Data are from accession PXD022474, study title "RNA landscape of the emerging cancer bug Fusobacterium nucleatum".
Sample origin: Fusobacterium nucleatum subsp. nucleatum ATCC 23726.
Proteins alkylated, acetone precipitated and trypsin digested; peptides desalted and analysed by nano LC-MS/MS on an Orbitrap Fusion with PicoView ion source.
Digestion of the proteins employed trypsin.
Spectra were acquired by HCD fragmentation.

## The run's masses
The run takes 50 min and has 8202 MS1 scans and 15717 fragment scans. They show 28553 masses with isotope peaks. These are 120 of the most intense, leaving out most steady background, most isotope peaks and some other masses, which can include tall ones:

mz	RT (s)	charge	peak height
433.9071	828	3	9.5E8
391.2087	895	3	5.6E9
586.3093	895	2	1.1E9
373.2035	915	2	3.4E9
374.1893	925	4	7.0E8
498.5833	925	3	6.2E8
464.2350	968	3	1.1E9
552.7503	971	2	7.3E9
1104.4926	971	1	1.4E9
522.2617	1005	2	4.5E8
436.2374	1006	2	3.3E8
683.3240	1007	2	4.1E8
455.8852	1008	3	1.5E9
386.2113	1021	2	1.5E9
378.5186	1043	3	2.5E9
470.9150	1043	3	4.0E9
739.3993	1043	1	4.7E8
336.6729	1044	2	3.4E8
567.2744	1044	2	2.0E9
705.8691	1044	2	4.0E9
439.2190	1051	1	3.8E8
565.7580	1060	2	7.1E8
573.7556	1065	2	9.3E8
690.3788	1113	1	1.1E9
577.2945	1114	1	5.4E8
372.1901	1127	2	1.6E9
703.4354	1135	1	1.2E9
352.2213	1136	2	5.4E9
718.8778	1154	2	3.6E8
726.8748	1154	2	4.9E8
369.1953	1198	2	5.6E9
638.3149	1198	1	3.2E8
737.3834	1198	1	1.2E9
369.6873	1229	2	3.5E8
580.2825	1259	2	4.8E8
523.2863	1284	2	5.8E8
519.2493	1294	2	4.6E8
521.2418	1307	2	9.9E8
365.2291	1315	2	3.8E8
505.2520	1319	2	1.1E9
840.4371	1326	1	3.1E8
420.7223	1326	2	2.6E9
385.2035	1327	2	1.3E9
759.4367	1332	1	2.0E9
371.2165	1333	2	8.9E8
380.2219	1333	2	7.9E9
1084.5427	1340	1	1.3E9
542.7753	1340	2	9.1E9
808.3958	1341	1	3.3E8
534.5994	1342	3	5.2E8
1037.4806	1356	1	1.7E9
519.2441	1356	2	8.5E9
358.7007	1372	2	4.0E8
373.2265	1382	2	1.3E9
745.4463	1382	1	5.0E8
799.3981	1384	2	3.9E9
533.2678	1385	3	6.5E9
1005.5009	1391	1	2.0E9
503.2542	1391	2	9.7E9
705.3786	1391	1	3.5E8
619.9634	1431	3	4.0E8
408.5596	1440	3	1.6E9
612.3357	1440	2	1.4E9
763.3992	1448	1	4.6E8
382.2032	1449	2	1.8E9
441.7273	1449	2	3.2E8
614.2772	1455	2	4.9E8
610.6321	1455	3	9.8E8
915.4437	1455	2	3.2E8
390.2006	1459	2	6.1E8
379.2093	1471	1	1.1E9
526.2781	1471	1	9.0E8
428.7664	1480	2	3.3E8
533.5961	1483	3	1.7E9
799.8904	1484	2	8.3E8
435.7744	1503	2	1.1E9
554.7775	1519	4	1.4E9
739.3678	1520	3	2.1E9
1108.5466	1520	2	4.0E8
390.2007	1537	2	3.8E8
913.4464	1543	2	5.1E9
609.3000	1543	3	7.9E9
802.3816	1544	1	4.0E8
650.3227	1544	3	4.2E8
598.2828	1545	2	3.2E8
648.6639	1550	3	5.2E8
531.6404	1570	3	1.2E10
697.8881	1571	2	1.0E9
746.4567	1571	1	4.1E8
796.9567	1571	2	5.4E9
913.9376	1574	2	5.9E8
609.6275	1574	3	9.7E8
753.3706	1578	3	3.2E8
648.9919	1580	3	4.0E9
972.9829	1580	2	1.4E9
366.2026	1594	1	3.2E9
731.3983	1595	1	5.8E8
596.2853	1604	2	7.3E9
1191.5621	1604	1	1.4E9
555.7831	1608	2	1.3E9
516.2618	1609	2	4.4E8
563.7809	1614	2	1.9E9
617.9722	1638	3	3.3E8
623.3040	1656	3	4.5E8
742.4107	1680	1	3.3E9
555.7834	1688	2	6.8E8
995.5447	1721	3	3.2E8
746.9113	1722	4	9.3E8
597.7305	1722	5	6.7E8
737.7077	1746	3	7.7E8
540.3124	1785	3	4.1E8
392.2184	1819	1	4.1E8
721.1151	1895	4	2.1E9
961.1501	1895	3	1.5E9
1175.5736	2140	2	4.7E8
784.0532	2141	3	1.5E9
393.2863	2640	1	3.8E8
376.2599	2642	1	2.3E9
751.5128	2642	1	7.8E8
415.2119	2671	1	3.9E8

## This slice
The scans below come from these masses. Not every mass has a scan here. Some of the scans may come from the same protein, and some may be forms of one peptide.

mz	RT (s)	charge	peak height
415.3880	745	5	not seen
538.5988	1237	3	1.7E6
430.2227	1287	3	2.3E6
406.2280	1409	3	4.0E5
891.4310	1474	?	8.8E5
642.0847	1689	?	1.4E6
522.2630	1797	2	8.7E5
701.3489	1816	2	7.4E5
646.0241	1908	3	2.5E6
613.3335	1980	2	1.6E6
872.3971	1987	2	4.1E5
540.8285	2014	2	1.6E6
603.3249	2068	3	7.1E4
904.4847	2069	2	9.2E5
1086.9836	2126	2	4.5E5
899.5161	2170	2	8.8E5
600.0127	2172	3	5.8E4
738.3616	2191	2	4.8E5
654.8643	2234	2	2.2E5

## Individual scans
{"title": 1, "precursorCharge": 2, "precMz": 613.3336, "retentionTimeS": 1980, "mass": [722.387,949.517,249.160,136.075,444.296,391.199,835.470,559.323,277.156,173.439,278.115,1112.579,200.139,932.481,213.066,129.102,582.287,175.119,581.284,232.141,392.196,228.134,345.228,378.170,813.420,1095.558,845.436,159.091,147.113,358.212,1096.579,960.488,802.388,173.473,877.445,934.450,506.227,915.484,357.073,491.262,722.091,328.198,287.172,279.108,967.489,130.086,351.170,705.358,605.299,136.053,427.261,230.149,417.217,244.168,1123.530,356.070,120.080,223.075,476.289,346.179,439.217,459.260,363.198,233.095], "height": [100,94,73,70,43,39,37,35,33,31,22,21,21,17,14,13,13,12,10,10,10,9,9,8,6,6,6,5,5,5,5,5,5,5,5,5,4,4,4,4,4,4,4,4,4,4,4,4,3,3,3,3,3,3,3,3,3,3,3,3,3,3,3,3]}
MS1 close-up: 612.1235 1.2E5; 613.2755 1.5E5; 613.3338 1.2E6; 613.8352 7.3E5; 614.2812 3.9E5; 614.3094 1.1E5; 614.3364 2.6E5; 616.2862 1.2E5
Interpreted peaks: 175.119 (y1 +R) | 232.141 (y2 +G) | 345.228 (y3 +I) | 444.296 (y4 +V) | 559.323 (y5 +D) | 722.387 (y6 +Y) | 835.470 (y7 +I) | 949.517 (y8 +N) | 1112.579 (y9 +Y) | 277.156 (b2 +IY) | 391.199 (b3 +N) | 328.198 (y3-NH3) | 705.358 (y6-NH3) | 932.481 (y8-NH3) | 1095.558 (y9-NH3) | 249.160 (a2) | 200.139 (int. NI-CO) | 228.134 (int. NI) | 278.115 (int. YN) | 378.170 (int. YDV) | 506.227 (int. NIYD) | 136.075 (imm(Y))
Proposed peptide: IYNIYDVIGR
Certainty: 0.99
Alternative assignments: none in contention
Source protein: Glutaconyl-CoA decarboxylase subunit alpha (gcdA, D5RC23)

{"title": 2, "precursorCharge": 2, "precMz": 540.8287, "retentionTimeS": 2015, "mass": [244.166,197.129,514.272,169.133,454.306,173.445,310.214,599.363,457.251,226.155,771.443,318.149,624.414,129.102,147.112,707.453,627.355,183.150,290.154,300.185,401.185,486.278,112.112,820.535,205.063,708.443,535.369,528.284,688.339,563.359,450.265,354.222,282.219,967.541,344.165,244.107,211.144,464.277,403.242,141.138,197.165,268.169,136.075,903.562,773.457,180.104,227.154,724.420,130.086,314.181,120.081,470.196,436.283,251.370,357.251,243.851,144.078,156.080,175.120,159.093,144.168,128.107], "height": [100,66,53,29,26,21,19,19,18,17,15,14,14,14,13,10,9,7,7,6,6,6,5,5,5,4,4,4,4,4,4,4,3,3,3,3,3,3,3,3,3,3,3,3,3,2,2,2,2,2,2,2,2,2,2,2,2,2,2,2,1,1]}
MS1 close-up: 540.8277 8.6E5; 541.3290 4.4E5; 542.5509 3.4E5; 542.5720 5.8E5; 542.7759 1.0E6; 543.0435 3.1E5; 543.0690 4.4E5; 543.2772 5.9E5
Interpreted peaks: 147.112 (y1 +K) | 244.166 (y2 +P) | 357.251 (y3 +I) | 454.306 (y4 +P) | 624.414 (y6 +GI) | 771.443 (y7 +M[Oxidation]) | 197.129 (b2 +[Delta:H(2)C(2)]-IG) | 310.214 (b3 +I) | 457.251 (b4 +M[Oxidation]) | 514.272 (b5 +G) | 627.355 (b6 +I) | 724.420 (b7 +P) | 129.102 (y1-H2O) | 130.086 (y1-NH3) | 226.155 (y2-H2O) | 820.535 (y8-CH4SO) | 563.359 (b6-CH4SO) | 112.112 (a1) | 169.133 (a2) | 282.219 (a3) | 486.278 (a5) | 599.363 (a6) | 183.150 (int. IP-CO) | 205.063 (int. M[Oxidation]G) | 211.144 (int. IP) | 268.169 (int. GIP) | 318.149 (int. GIM[Oxidation])
Proposed peptide: [Delta:H(2)C(2)]-IGIM[Oxidation]GIPIPK
Certainty: 0.90
Alternative assignments: none in contention
Source protein: Acyl-CoA dehydrogenase, C-terminal domain protein (bcd2, D5RDU9)

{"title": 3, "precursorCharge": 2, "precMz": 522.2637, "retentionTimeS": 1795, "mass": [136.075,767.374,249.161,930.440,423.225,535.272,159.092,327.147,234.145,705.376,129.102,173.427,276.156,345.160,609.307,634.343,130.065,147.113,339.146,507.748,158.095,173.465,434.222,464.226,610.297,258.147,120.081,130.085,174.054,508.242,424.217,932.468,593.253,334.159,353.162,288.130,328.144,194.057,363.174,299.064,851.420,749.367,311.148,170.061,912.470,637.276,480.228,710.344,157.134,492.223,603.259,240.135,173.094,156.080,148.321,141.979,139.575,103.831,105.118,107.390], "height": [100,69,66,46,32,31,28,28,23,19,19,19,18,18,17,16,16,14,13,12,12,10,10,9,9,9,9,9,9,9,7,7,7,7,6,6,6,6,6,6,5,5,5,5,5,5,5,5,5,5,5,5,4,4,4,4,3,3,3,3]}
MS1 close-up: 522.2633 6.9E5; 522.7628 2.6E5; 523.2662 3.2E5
Interpreted peaks: 147.113 (y1 +K) | 276.156 (y2 +E) | 423.225 (y3 +F) | 609.307 (y4 +W) | 710.344 (y5 +T) | 767.374 (y6 +G) | 930.440 (y7 +Y) | 129.102 (y1-H2O) | 130.085 (y1-NH3) | 258.147 (y2-H2O) | 749.367 (y6-H2O) | 249.161 (a2) | 492.223 (int. GTWF) | 120.081 (imm(F)) | 136.075 (imm(Y)) | 159.092 (imm(W))
Proposed peptide: IYGTWFEK
Certainty: 0.99
Alternative assignments: none in contention
Source protein: Efflux ABC transporter, permease protein (HMPREF0397_0849, D5RCB4)

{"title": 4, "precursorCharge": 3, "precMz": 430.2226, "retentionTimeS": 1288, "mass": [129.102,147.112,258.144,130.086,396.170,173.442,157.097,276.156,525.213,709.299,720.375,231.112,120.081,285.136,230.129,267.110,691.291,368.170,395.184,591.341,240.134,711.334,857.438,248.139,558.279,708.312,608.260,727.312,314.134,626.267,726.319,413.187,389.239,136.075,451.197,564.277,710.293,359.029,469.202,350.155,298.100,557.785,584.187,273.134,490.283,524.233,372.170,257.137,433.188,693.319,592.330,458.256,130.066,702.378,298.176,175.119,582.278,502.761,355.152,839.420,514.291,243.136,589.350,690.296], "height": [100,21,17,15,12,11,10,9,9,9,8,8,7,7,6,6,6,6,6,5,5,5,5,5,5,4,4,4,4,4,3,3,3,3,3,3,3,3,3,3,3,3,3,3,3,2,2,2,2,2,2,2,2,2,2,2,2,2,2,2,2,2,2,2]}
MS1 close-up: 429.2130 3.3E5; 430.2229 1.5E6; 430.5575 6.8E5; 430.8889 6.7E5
Interpreted peaks: 147.112 (y1 +K) | 276.156 (y2 +E) | 389.239 (y3 +I) | 490.283 (y4 +T) | 591.341 (y5 +T) | 720.375 (y6 +E) | 857.438 (y7 +H) | 502.761 (y8 2+ +F) | 157.097 (b2 +GV) | 130.086 (y1-NH3) | 258.144 (y2-H2O) | 130.066 (y2-NH3 2+) | 702.378 (y6-H2O) | 839.420 (y7-H2O) | 557.785 (y9-H2O 2+) | 558.279 (y9-NH3 2+) | 129.102 (a2) | 257.137 (int. FH-CO) | 267.110 (int. HE) | 285.136 (int. FH) | 469.202 (int. HETT) | 120.081 (imm(F))
Proposed peptide: GVQFHETTIEK
Certainty: 0.99
Alternative assignments: none in contention
Source protein: Ribosome biogenesis GTPase YqeH (yqeH, D5RCM8)

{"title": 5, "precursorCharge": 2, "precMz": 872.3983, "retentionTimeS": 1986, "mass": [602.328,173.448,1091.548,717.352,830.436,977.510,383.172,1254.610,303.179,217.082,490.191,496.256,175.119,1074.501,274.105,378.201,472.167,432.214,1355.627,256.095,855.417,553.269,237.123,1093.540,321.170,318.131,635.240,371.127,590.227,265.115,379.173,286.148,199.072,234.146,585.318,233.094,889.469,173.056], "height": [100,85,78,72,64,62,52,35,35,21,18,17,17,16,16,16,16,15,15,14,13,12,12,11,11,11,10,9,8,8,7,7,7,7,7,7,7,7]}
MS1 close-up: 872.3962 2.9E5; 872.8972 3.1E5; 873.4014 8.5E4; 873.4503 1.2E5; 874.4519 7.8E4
Interpreted peaks: 175.119 (y1 +R) | 303.179 (y2 +Q) | 432.214 (y3 +E) | 602.328 (y5 +GL) | 717.352 (y6 +D) | 830.436 (y7 +L) | 977.510 (y8 +F) | 1091.548 (y9 +N) | 1254.610 (y10 +Y) | 173.056 (b2 +GD) | 274.105 (b3 +T) | 286.148 (y2-NH3) | 256.095 (b3-H2O) | 371.127 (b4-H2O) | 472.167 (b5-H2O) | 635.240 (b6-H2O) | 199.072 (int. DT-H2O) | 217.082 (int. DT) | 318.131 (int. TDT)
Proposed peptide: GDTDTYNFLDGLEQR
Certainty: 0.99
Alternative assignments: none in contention
Source protein: Autotransporter domain-containing protein (CJ209_00550, A0A2N6TNE5)

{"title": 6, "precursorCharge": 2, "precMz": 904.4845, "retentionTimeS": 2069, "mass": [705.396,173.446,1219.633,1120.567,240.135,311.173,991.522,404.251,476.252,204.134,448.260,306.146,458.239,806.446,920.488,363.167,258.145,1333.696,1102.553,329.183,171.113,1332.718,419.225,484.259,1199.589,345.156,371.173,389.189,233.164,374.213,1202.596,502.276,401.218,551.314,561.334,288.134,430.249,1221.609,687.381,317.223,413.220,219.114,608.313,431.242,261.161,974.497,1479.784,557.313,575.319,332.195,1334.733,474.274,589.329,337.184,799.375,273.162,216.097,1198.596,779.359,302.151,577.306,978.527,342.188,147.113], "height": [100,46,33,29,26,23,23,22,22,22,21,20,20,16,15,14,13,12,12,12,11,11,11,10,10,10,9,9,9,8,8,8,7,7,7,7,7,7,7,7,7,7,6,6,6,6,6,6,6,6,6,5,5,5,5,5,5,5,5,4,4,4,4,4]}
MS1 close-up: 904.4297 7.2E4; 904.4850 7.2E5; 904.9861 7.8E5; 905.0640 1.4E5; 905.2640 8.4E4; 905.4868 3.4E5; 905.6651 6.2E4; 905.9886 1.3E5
Interpreted peaks: 147.113 (y1 +K) | 204.134 (y2 +G) | 317.223 (y3 +I) | 404.251 (y4 +S) | 551.314 (y5 +F) | 705.396 (y7 +PG) | 806.446 (y8 +T) | 920.488 (y9 +N) | 991.522 (y10 +A) | 1120.567 (y11 +E) | 1219.633 (y12 +V) | 1332.718 (y13 +I) | 1479.784 (y14 +F) | 171.113 (b2 +GI) | 258.145 (b3 +S) | 329.183 (b4 +A) | 476.252 (b5 +F) | 589.329 (b6 +I) | 687.381 (y7-H2O) | 974.497 (y10-NH3) | 1102.553 (y11-H2O) | 1202.596 (y12-NH3) | 240.135 (b3-H2O) | 311.173 (b4-H2O) | 458.239 (b5-H2O) | 448.260 (a5) | 216.097 (int. NT) | 219.114 (int. AF) | 233.164 (int. FI-CO) | 261.161 (int. FI) | 288.134 (int. SAF-H2O) | 302.151 (int. PGF) | 306.146 (int. SAF) | 332.195 (int. AFI)
Proposed peptide: GISAFIVEANTPGFSIGK
Certainty: 0.99
Alternative assignments: none in contention
Source protein: Acyl-CoA dehydrogenase, C-terminal domain protein (bcd2, D5RDU9)

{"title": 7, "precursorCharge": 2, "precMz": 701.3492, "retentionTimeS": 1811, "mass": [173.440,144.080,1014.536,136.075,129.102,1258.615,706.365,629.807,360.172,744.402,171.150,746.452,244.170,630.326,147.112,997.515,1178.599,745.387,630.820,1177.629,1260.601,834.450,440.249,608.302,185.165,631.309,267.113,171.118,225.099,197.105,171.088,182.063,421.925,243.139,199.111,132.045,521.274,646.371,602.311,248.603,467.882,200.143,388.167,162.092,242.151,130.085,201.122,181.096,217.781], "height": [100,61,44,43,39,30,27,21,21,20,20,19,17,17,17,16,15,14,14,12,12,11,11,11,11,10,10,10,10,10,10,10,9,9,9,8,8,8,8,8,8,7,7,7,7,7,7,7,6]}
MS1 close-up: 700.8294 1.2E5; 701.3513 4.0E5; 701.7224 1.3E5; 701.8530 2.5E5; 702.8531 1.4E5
Interpreted peaks: -
Proposed peptide: none found

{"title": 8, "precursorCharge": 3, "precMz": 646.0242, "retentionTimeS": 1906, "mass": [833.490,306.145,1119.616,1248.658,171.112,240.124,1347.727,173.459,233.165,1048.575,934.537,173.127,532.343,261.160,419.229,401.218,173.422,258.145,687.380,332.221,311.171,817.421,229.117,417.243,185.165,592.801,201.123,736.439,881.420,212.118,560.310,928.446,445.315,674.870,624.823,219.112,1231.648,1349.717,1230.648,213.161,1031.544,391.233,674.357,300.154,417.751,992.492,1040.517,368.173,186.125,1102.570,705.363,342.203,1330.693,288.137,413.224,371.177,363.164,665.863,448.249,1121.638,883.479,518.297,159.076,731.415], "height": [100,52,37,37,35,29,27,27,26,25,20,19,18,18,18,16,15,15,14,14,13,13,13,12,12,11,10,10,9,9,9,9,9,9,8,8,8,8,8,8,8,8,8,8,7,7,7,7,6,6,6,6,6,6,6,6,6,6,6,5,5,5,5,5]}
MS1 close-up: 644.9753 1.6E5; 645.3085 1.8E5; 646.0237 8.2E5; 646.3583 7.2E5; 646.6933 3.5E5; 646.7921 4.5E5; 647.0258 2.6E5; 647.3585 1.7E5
Relative to scan 6, the neutral mass is about 128.10 Da heavier. Shared peaks include that scan's b2 and b3. Moved by the same mass: that scan's y3 to 445.315 (y4 here), y4 to 532.343 (y5 here), y7 to 833.490 (y8 here), y8 to 934.537 (y9 here), y9 to 1048.575 (y10 here).
Interpreted peaks: 445.315 (y4) | 532.343 (y5 +S) | 736.439 (y7 +GF) | 833.490 (y8 +P) | 417.243 (y8 2+) | 934.537 (y9 +T) | 1048.575 (y10 +N) | 1119.616 (y11 +A) | 560.310 (y11 2+) | 1248.658 (y12 +E) | 624.823 (y12 2+) | 1347.727 (y13 +V) | 674.357 (y13 2+) | 883.479 (y17 2+) | 171.112 (b2 +GI) | 258.145 (b3 +S) | 1031.544 (y10-NH3) | 1230.648 (y12-H2O) | 1231.648 (y12-NH3) | 1330.693 (y13-NH3) | 665.863 (y13-NH3 2+) | 311.171 (b4-H2O) | 159.076 (int. SA) | 173.127 (int. IS-CO) | 185.165 (int. IV-CO) | 186.125 (int. GK) | 201.123 (int. IS) | 213.161 (int. IV) | 219.112 (int. AF) | 229.117 (int. VE) | 233.165 (int. FI-CO) | 261.160 (int. FI) | 300.154 (int. VEA) | 306.145 (int. SAF) | 342.203 (int. IVE) | 419.229 (int. ISAF)
Proposed peptide: GISAFIVEANTPGFSIGKK
Certainty: 0.99
Alternative assignments: none in contention
Source protein: Acyl-CoA dehydrogenase, C-terminal domain protein (bcd2, D5RDU9)

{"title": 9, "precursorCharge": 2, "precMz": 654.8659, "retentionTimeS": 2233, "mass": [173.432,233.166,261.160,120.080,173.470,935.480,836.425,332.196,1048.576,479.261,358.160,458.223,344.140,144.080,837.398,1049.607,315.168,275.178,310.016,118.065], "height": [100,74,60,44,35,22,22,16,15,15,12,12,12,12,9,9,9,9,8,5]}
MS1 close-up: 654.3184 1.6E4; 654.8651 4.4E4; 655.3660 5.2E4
Interpreted peaks: 332.196 (y3 +NAK) | 479.261 (y4 +F) | 836.425 (y7 +DEI) | 935.480 (y8 +V) | 1048.576 (y9 +I) | 261.160 (b2 +FL) | 315.168 (y3-NH3) | 233.166 (a2) | 358.160 (int. DEI) | 120.080 (imm(F))
Proposed peptide: FLIVDEIFNAK
Certainty: 0.99
Alternative assignments: none in contention
Source protein: a variant or close relative of Autotransporter domain-containing protein (CJ209_00550, A0A2N6TNE5)

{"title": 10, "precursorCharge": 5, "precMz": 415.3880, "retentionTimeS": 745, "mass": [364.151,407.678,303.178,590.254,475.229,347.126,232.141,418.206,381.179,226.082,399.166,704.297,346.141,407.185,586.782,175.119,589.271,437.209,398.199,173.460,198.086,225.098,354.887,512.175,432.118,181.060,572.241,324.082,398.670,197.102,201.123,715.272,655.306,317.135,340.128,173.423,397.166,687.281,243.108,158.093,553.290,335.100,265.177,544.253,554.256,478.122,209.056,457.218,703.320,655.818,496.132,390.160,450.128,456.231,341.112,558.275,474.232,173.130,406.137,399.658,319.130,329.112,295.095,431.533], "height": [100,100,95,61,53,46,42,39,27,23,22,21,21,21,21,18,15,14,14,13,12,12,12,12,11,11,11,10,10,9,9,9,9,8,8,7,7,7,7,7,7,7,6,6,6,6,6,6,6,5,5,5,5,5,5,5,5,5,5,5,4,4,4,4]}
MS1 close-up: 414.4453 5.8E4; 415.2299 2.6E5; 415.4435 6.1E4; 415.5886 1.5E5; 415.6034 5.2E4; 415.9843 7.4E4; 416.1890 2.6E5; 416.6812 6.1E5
Interpreted peaks: -
Proposed peptide: unknown

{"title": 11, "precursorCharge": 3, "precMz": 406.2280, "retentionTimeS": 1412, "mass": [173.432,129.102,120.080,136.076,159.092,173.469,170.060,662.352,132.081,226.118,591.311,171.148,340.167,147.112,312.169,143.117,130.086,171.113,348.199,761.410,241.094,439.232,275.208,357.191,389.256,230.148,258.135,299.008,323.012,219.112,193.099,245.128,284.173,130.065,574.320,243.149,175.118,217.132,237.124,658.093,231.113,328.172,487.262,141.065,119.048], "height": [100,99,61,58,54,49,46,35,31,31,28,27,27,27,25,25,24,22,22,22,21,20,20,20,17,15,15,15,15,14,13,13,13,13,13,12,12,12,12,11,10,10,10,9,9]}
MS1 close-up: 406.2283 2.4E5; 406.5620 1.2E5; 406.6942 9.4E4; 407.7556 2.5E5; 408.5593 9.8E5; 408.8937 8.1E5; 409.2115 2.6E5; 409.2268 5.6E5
Interpreted peaks: 147.112 (y1 +K) | 275.208 (y2 +K) | 389.256 (y3 +N) | 591.311 (y5 +SD) | 662.352 (y6 +A) | 761.410 (y7 +V) | 357.191 (b3 +WAV) | 129.102 (y1-H2O) | 130.086 (y1-NH3) | 159.092 (imm(W))
Proposed peptide: WAVVVASDNKK
Certainty: 0.98
Alternative assignments: none in contention
Source protein: Glutaconyl-CoA decarboxylase subunit alpha (gcdA, D5RC23)

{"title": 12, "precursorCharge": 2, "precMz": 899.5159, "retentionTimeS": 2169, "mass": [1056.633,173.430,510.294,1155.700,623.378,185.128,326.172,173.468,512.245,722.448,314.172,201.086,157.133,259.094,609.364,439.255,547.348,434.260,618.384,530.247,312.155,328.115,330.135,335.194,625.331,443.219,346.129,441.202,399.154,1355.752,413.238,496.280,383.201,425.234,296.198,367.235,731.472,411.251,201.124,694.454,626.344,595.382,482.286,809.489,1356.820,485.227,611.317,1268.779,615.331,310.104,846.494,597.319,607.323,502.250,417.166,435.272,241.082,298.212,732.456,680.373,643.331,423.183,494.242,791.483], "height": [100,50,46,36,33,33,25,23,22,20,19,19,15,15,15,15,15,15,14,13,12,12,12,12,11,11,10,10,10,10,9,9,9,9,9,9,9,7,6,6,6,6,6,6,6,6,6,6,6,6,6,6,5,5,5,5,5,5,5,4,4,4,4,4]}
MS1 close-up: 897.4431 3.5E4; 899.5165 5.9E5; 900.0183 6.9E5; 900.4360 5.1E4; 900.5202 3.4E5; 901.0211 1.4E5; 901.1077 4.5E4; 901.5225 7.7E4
Interpreted peaks: 335.194 (y3 +STK) | 434.260 (y4 +V) | 547.348 (y5 +I) | 618.384 (y6 +A) | 731.472 (y7 +I) | 846.494 (y8 +D) | 1056.633 (y10 +PL) | 1155.700 (y11 +V) | 1268.779 (y12 +I) | 185.128 (b2 +LA) | 314.172 (b3 +E) | 443.219 (b4 +E) | 530.247 (b5 +S) | 643.331 (b6 +I) | 157.133 (a2) | 502.250 (a5) | 298.212 (int. IAI) | 326.172 (int. PLD) | 413.238 (int. LDIA) | 439.255 (int. PLDI) | 510.294 (int. PLDIA) | 623.378 (int. PLDIAI)
Proposed peptide: LAEESIVPLDIAIVSTK
Certainty: 0.99
Alternative assignments: none in contention
Source protein: Ribosome biogenesis GTPase YqeH (yqeH, D5RCM8)

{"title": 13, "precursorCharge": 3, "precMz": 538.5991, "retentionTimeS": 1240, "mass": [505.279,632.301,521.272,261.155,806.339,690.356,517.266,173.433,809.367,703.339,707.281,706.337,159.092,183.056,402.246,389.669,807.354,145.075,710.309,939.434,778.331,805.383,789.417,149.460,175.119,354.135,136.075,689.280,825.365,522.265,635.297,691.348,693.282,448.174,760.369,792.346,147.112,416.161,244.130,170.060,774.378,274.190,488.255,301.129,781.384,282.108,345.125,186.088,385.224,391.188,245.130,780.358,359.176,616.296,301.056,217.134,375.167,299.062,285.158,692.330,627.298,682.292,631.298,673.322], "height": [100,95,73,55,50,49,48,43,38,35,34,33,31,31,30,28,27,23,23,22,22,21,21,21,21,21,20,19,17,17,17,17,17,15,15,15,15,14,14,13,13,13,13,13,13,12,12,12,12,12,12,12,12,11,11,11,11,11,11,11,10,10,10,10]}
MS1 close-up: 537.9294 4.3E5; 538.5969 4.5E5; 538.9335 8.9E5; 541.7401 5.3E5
Interpreted peaks: -
Proposed peptide: none found

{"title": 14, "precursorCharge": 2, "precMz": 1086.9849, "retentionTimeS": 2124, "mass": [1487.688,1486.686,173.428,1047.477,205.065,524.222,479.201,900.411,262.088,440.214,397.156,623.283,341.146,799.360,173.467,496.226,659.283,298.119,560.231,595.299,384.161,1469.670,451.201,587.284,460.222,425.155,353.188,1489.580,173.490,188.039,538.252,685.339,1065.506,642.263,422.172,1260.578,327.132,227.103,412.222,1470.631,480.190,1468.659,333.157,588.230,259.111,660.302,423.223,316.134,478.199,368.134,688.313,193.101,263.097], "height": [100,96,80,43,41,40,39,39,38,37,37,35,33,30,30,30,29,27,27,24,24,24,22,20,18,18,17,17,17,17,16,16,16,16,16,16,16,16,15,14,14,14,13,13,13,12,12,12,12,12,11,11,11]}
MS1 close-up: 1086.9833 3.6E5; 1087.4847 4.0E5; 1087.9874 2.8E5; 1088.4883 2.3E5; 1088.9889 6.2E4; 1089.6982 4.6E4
Interpreted peaks: 423.223 (y3 +FEK) | 538.252 (y4 +D) | 799.360 (y6 +NF) | 900.411 (y7 +T) | 1047.477 (y8 +F) | 1260.578 (y10 +NV) | 1486.686 (y12 +PE) | 205.065 (b2 +GM[Oxidation]) | 262.088 (b3 +G) | 425.155 (b4 +Y) | 1468.659 (y12-H2O) | 1469.670 (y12-NH3) | 623.283 (b6-CH4SO) | 1470.631 (b13-H2O) | 397.156 (a4) | 341.146 (int. PEN) | 440.214 (int. VPEN) | 587.284 (int. PENVF) | 1487.688 (y12 iso1)
Proposed peptide: GM[Oxidation]GYYVPENVFTNFDFEK
Certainty: 0.99
Alternative assignments: none in contention
Source protein: Beta-ketoacyl-[acyl-carrier-protein] synthase III (fabH, Q8RGX7)

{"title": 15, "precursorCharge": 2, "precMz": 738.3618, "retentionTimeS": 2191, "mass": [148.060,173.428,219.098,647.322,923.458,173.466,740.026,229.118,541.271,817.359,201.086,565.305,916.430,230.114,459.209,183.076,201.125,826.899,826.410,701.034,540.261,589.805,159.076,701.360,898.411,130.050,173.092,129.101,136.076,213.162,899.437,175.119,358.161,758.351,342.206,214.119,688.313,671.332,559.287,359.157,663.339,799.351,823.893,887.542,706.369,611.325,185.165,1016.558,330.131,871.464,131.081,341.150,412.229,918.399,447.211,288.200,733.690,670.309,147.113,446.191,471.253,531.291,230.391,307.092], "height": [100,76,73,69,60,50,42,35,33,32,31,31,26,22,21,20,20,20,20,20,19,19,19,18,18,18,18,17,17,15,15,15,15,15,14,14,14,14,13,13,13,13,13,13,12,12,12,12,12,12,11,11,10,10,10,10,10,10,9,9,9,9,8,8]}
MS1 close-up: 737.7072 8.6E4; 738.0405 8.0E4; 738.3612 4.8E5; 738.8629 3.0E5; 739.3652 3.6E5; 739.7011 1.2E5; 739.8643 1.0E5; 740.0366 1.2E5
Interpreted peaks: 148.060 (y1 +E) | 219.098 (y2 +A) | 447.211 (y4 +VE) | 159.076 (b2 +SA) | 230.114 (b3 +A) | 359.157 (b4 +E) | 446.191 (b5 +S) | 688.313 (b7 +IE) | 817.359 (b8 +E) | 916.430 (b9 +V) | 130.050 (y1-H2O) | 201.086 (y2-H2O) | 330.131 (y3-H2O) | 899.437 (y8-H2O) | 341.150 (b4-H2O) | 541.271 (b6-H2O) | 670.309 (b7-H2O) | 799.351 (b8-H2O) | 898.411 (b9-H2O) | 131.081 (a2) | 358.161 (int. EEV) | 459.209 (int. ESIE)
Proposed peptide: SAAESIEEVIVEAE
Certainty: 0.99
Alternative assignments: none in contention
Source protein: Uncharacterized protein (HMPREF0397_1125, D5RD40)

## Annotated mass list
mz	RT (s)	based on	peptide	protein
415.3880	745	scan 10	not assigned	-
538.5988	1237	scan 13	not assigned	-
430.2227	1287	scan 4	GVQFHETTIEK	yqeH
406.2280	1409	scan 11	WAVVVASDNKK	gcdA
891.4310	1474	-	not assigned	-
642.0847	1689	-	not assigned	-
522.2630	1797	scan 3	IYGTWFEK	Efflux ABC transporter, permease protein (D5RCB4)
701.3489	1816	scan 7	not assigned	-
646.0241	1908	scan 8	GISAFIVEANTPGFSIGKK	bcd2
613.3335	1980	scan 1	IYNIYDVIGR	gcdA
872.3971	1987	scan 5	GDTDTYNFLDGLEQR	Autotransporter domain-containing protein (A0A2N6TNE5)
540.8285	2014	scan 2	[Delta:H(2)C(2)]-IGIM[Oxidation]GIPIPK	bcd2
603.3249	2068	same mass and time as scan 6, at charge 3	GISAFIVEANTPGFSIGK	bcd2
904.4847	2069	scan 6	GISAFIVEANTPGFSIGK	bcd2
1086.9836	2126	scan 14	GM[Oxidation]GYYVPENVFTNFDFEK	fabH
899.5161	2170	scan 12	LAEESIVPLDIAIVSTK	yqeH
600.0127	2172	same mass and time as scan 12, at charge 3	LAEESIVPLDIAIVSTK	yqeH
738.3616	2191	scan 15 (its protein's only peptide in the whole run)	SAAESIEEVIVEAE	Uncharacterized protein (D5RD40) (rests on one peptide)
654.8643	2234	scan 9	FLIVDEIFNAK	a variant or close relative of Autotransporter domain-containing protein (A0A2N6TNE5)

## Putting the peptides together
- Scans 1 and 11: 2 peptides of Glutaconyl-CoA decarboxylase subunit alpha (gcdA, D5RC23). These scans cover residues 104-114 and 318-327 of its 584 residues.
- Scans 2, 6 and 8: 3 peptides of Acyl-CoA dehydrogenase, C-terminal domain protein (bcd2, D5RDU9). These scans cover residues 48-57 and 182-200 of its 381 residues.
- Scans 4 and 12: 2 peptides of Ribosome biogenesis GTPase YqeH (yqeH, D5RCM8). These scans cover residues 124-140 and 279-289 of its 366 residues.
- Scans 5 and 9: 2 peptides of Autotransporter domain-containing protein (CJ209_00550, A0A2N6TNE5) or of its close relatives.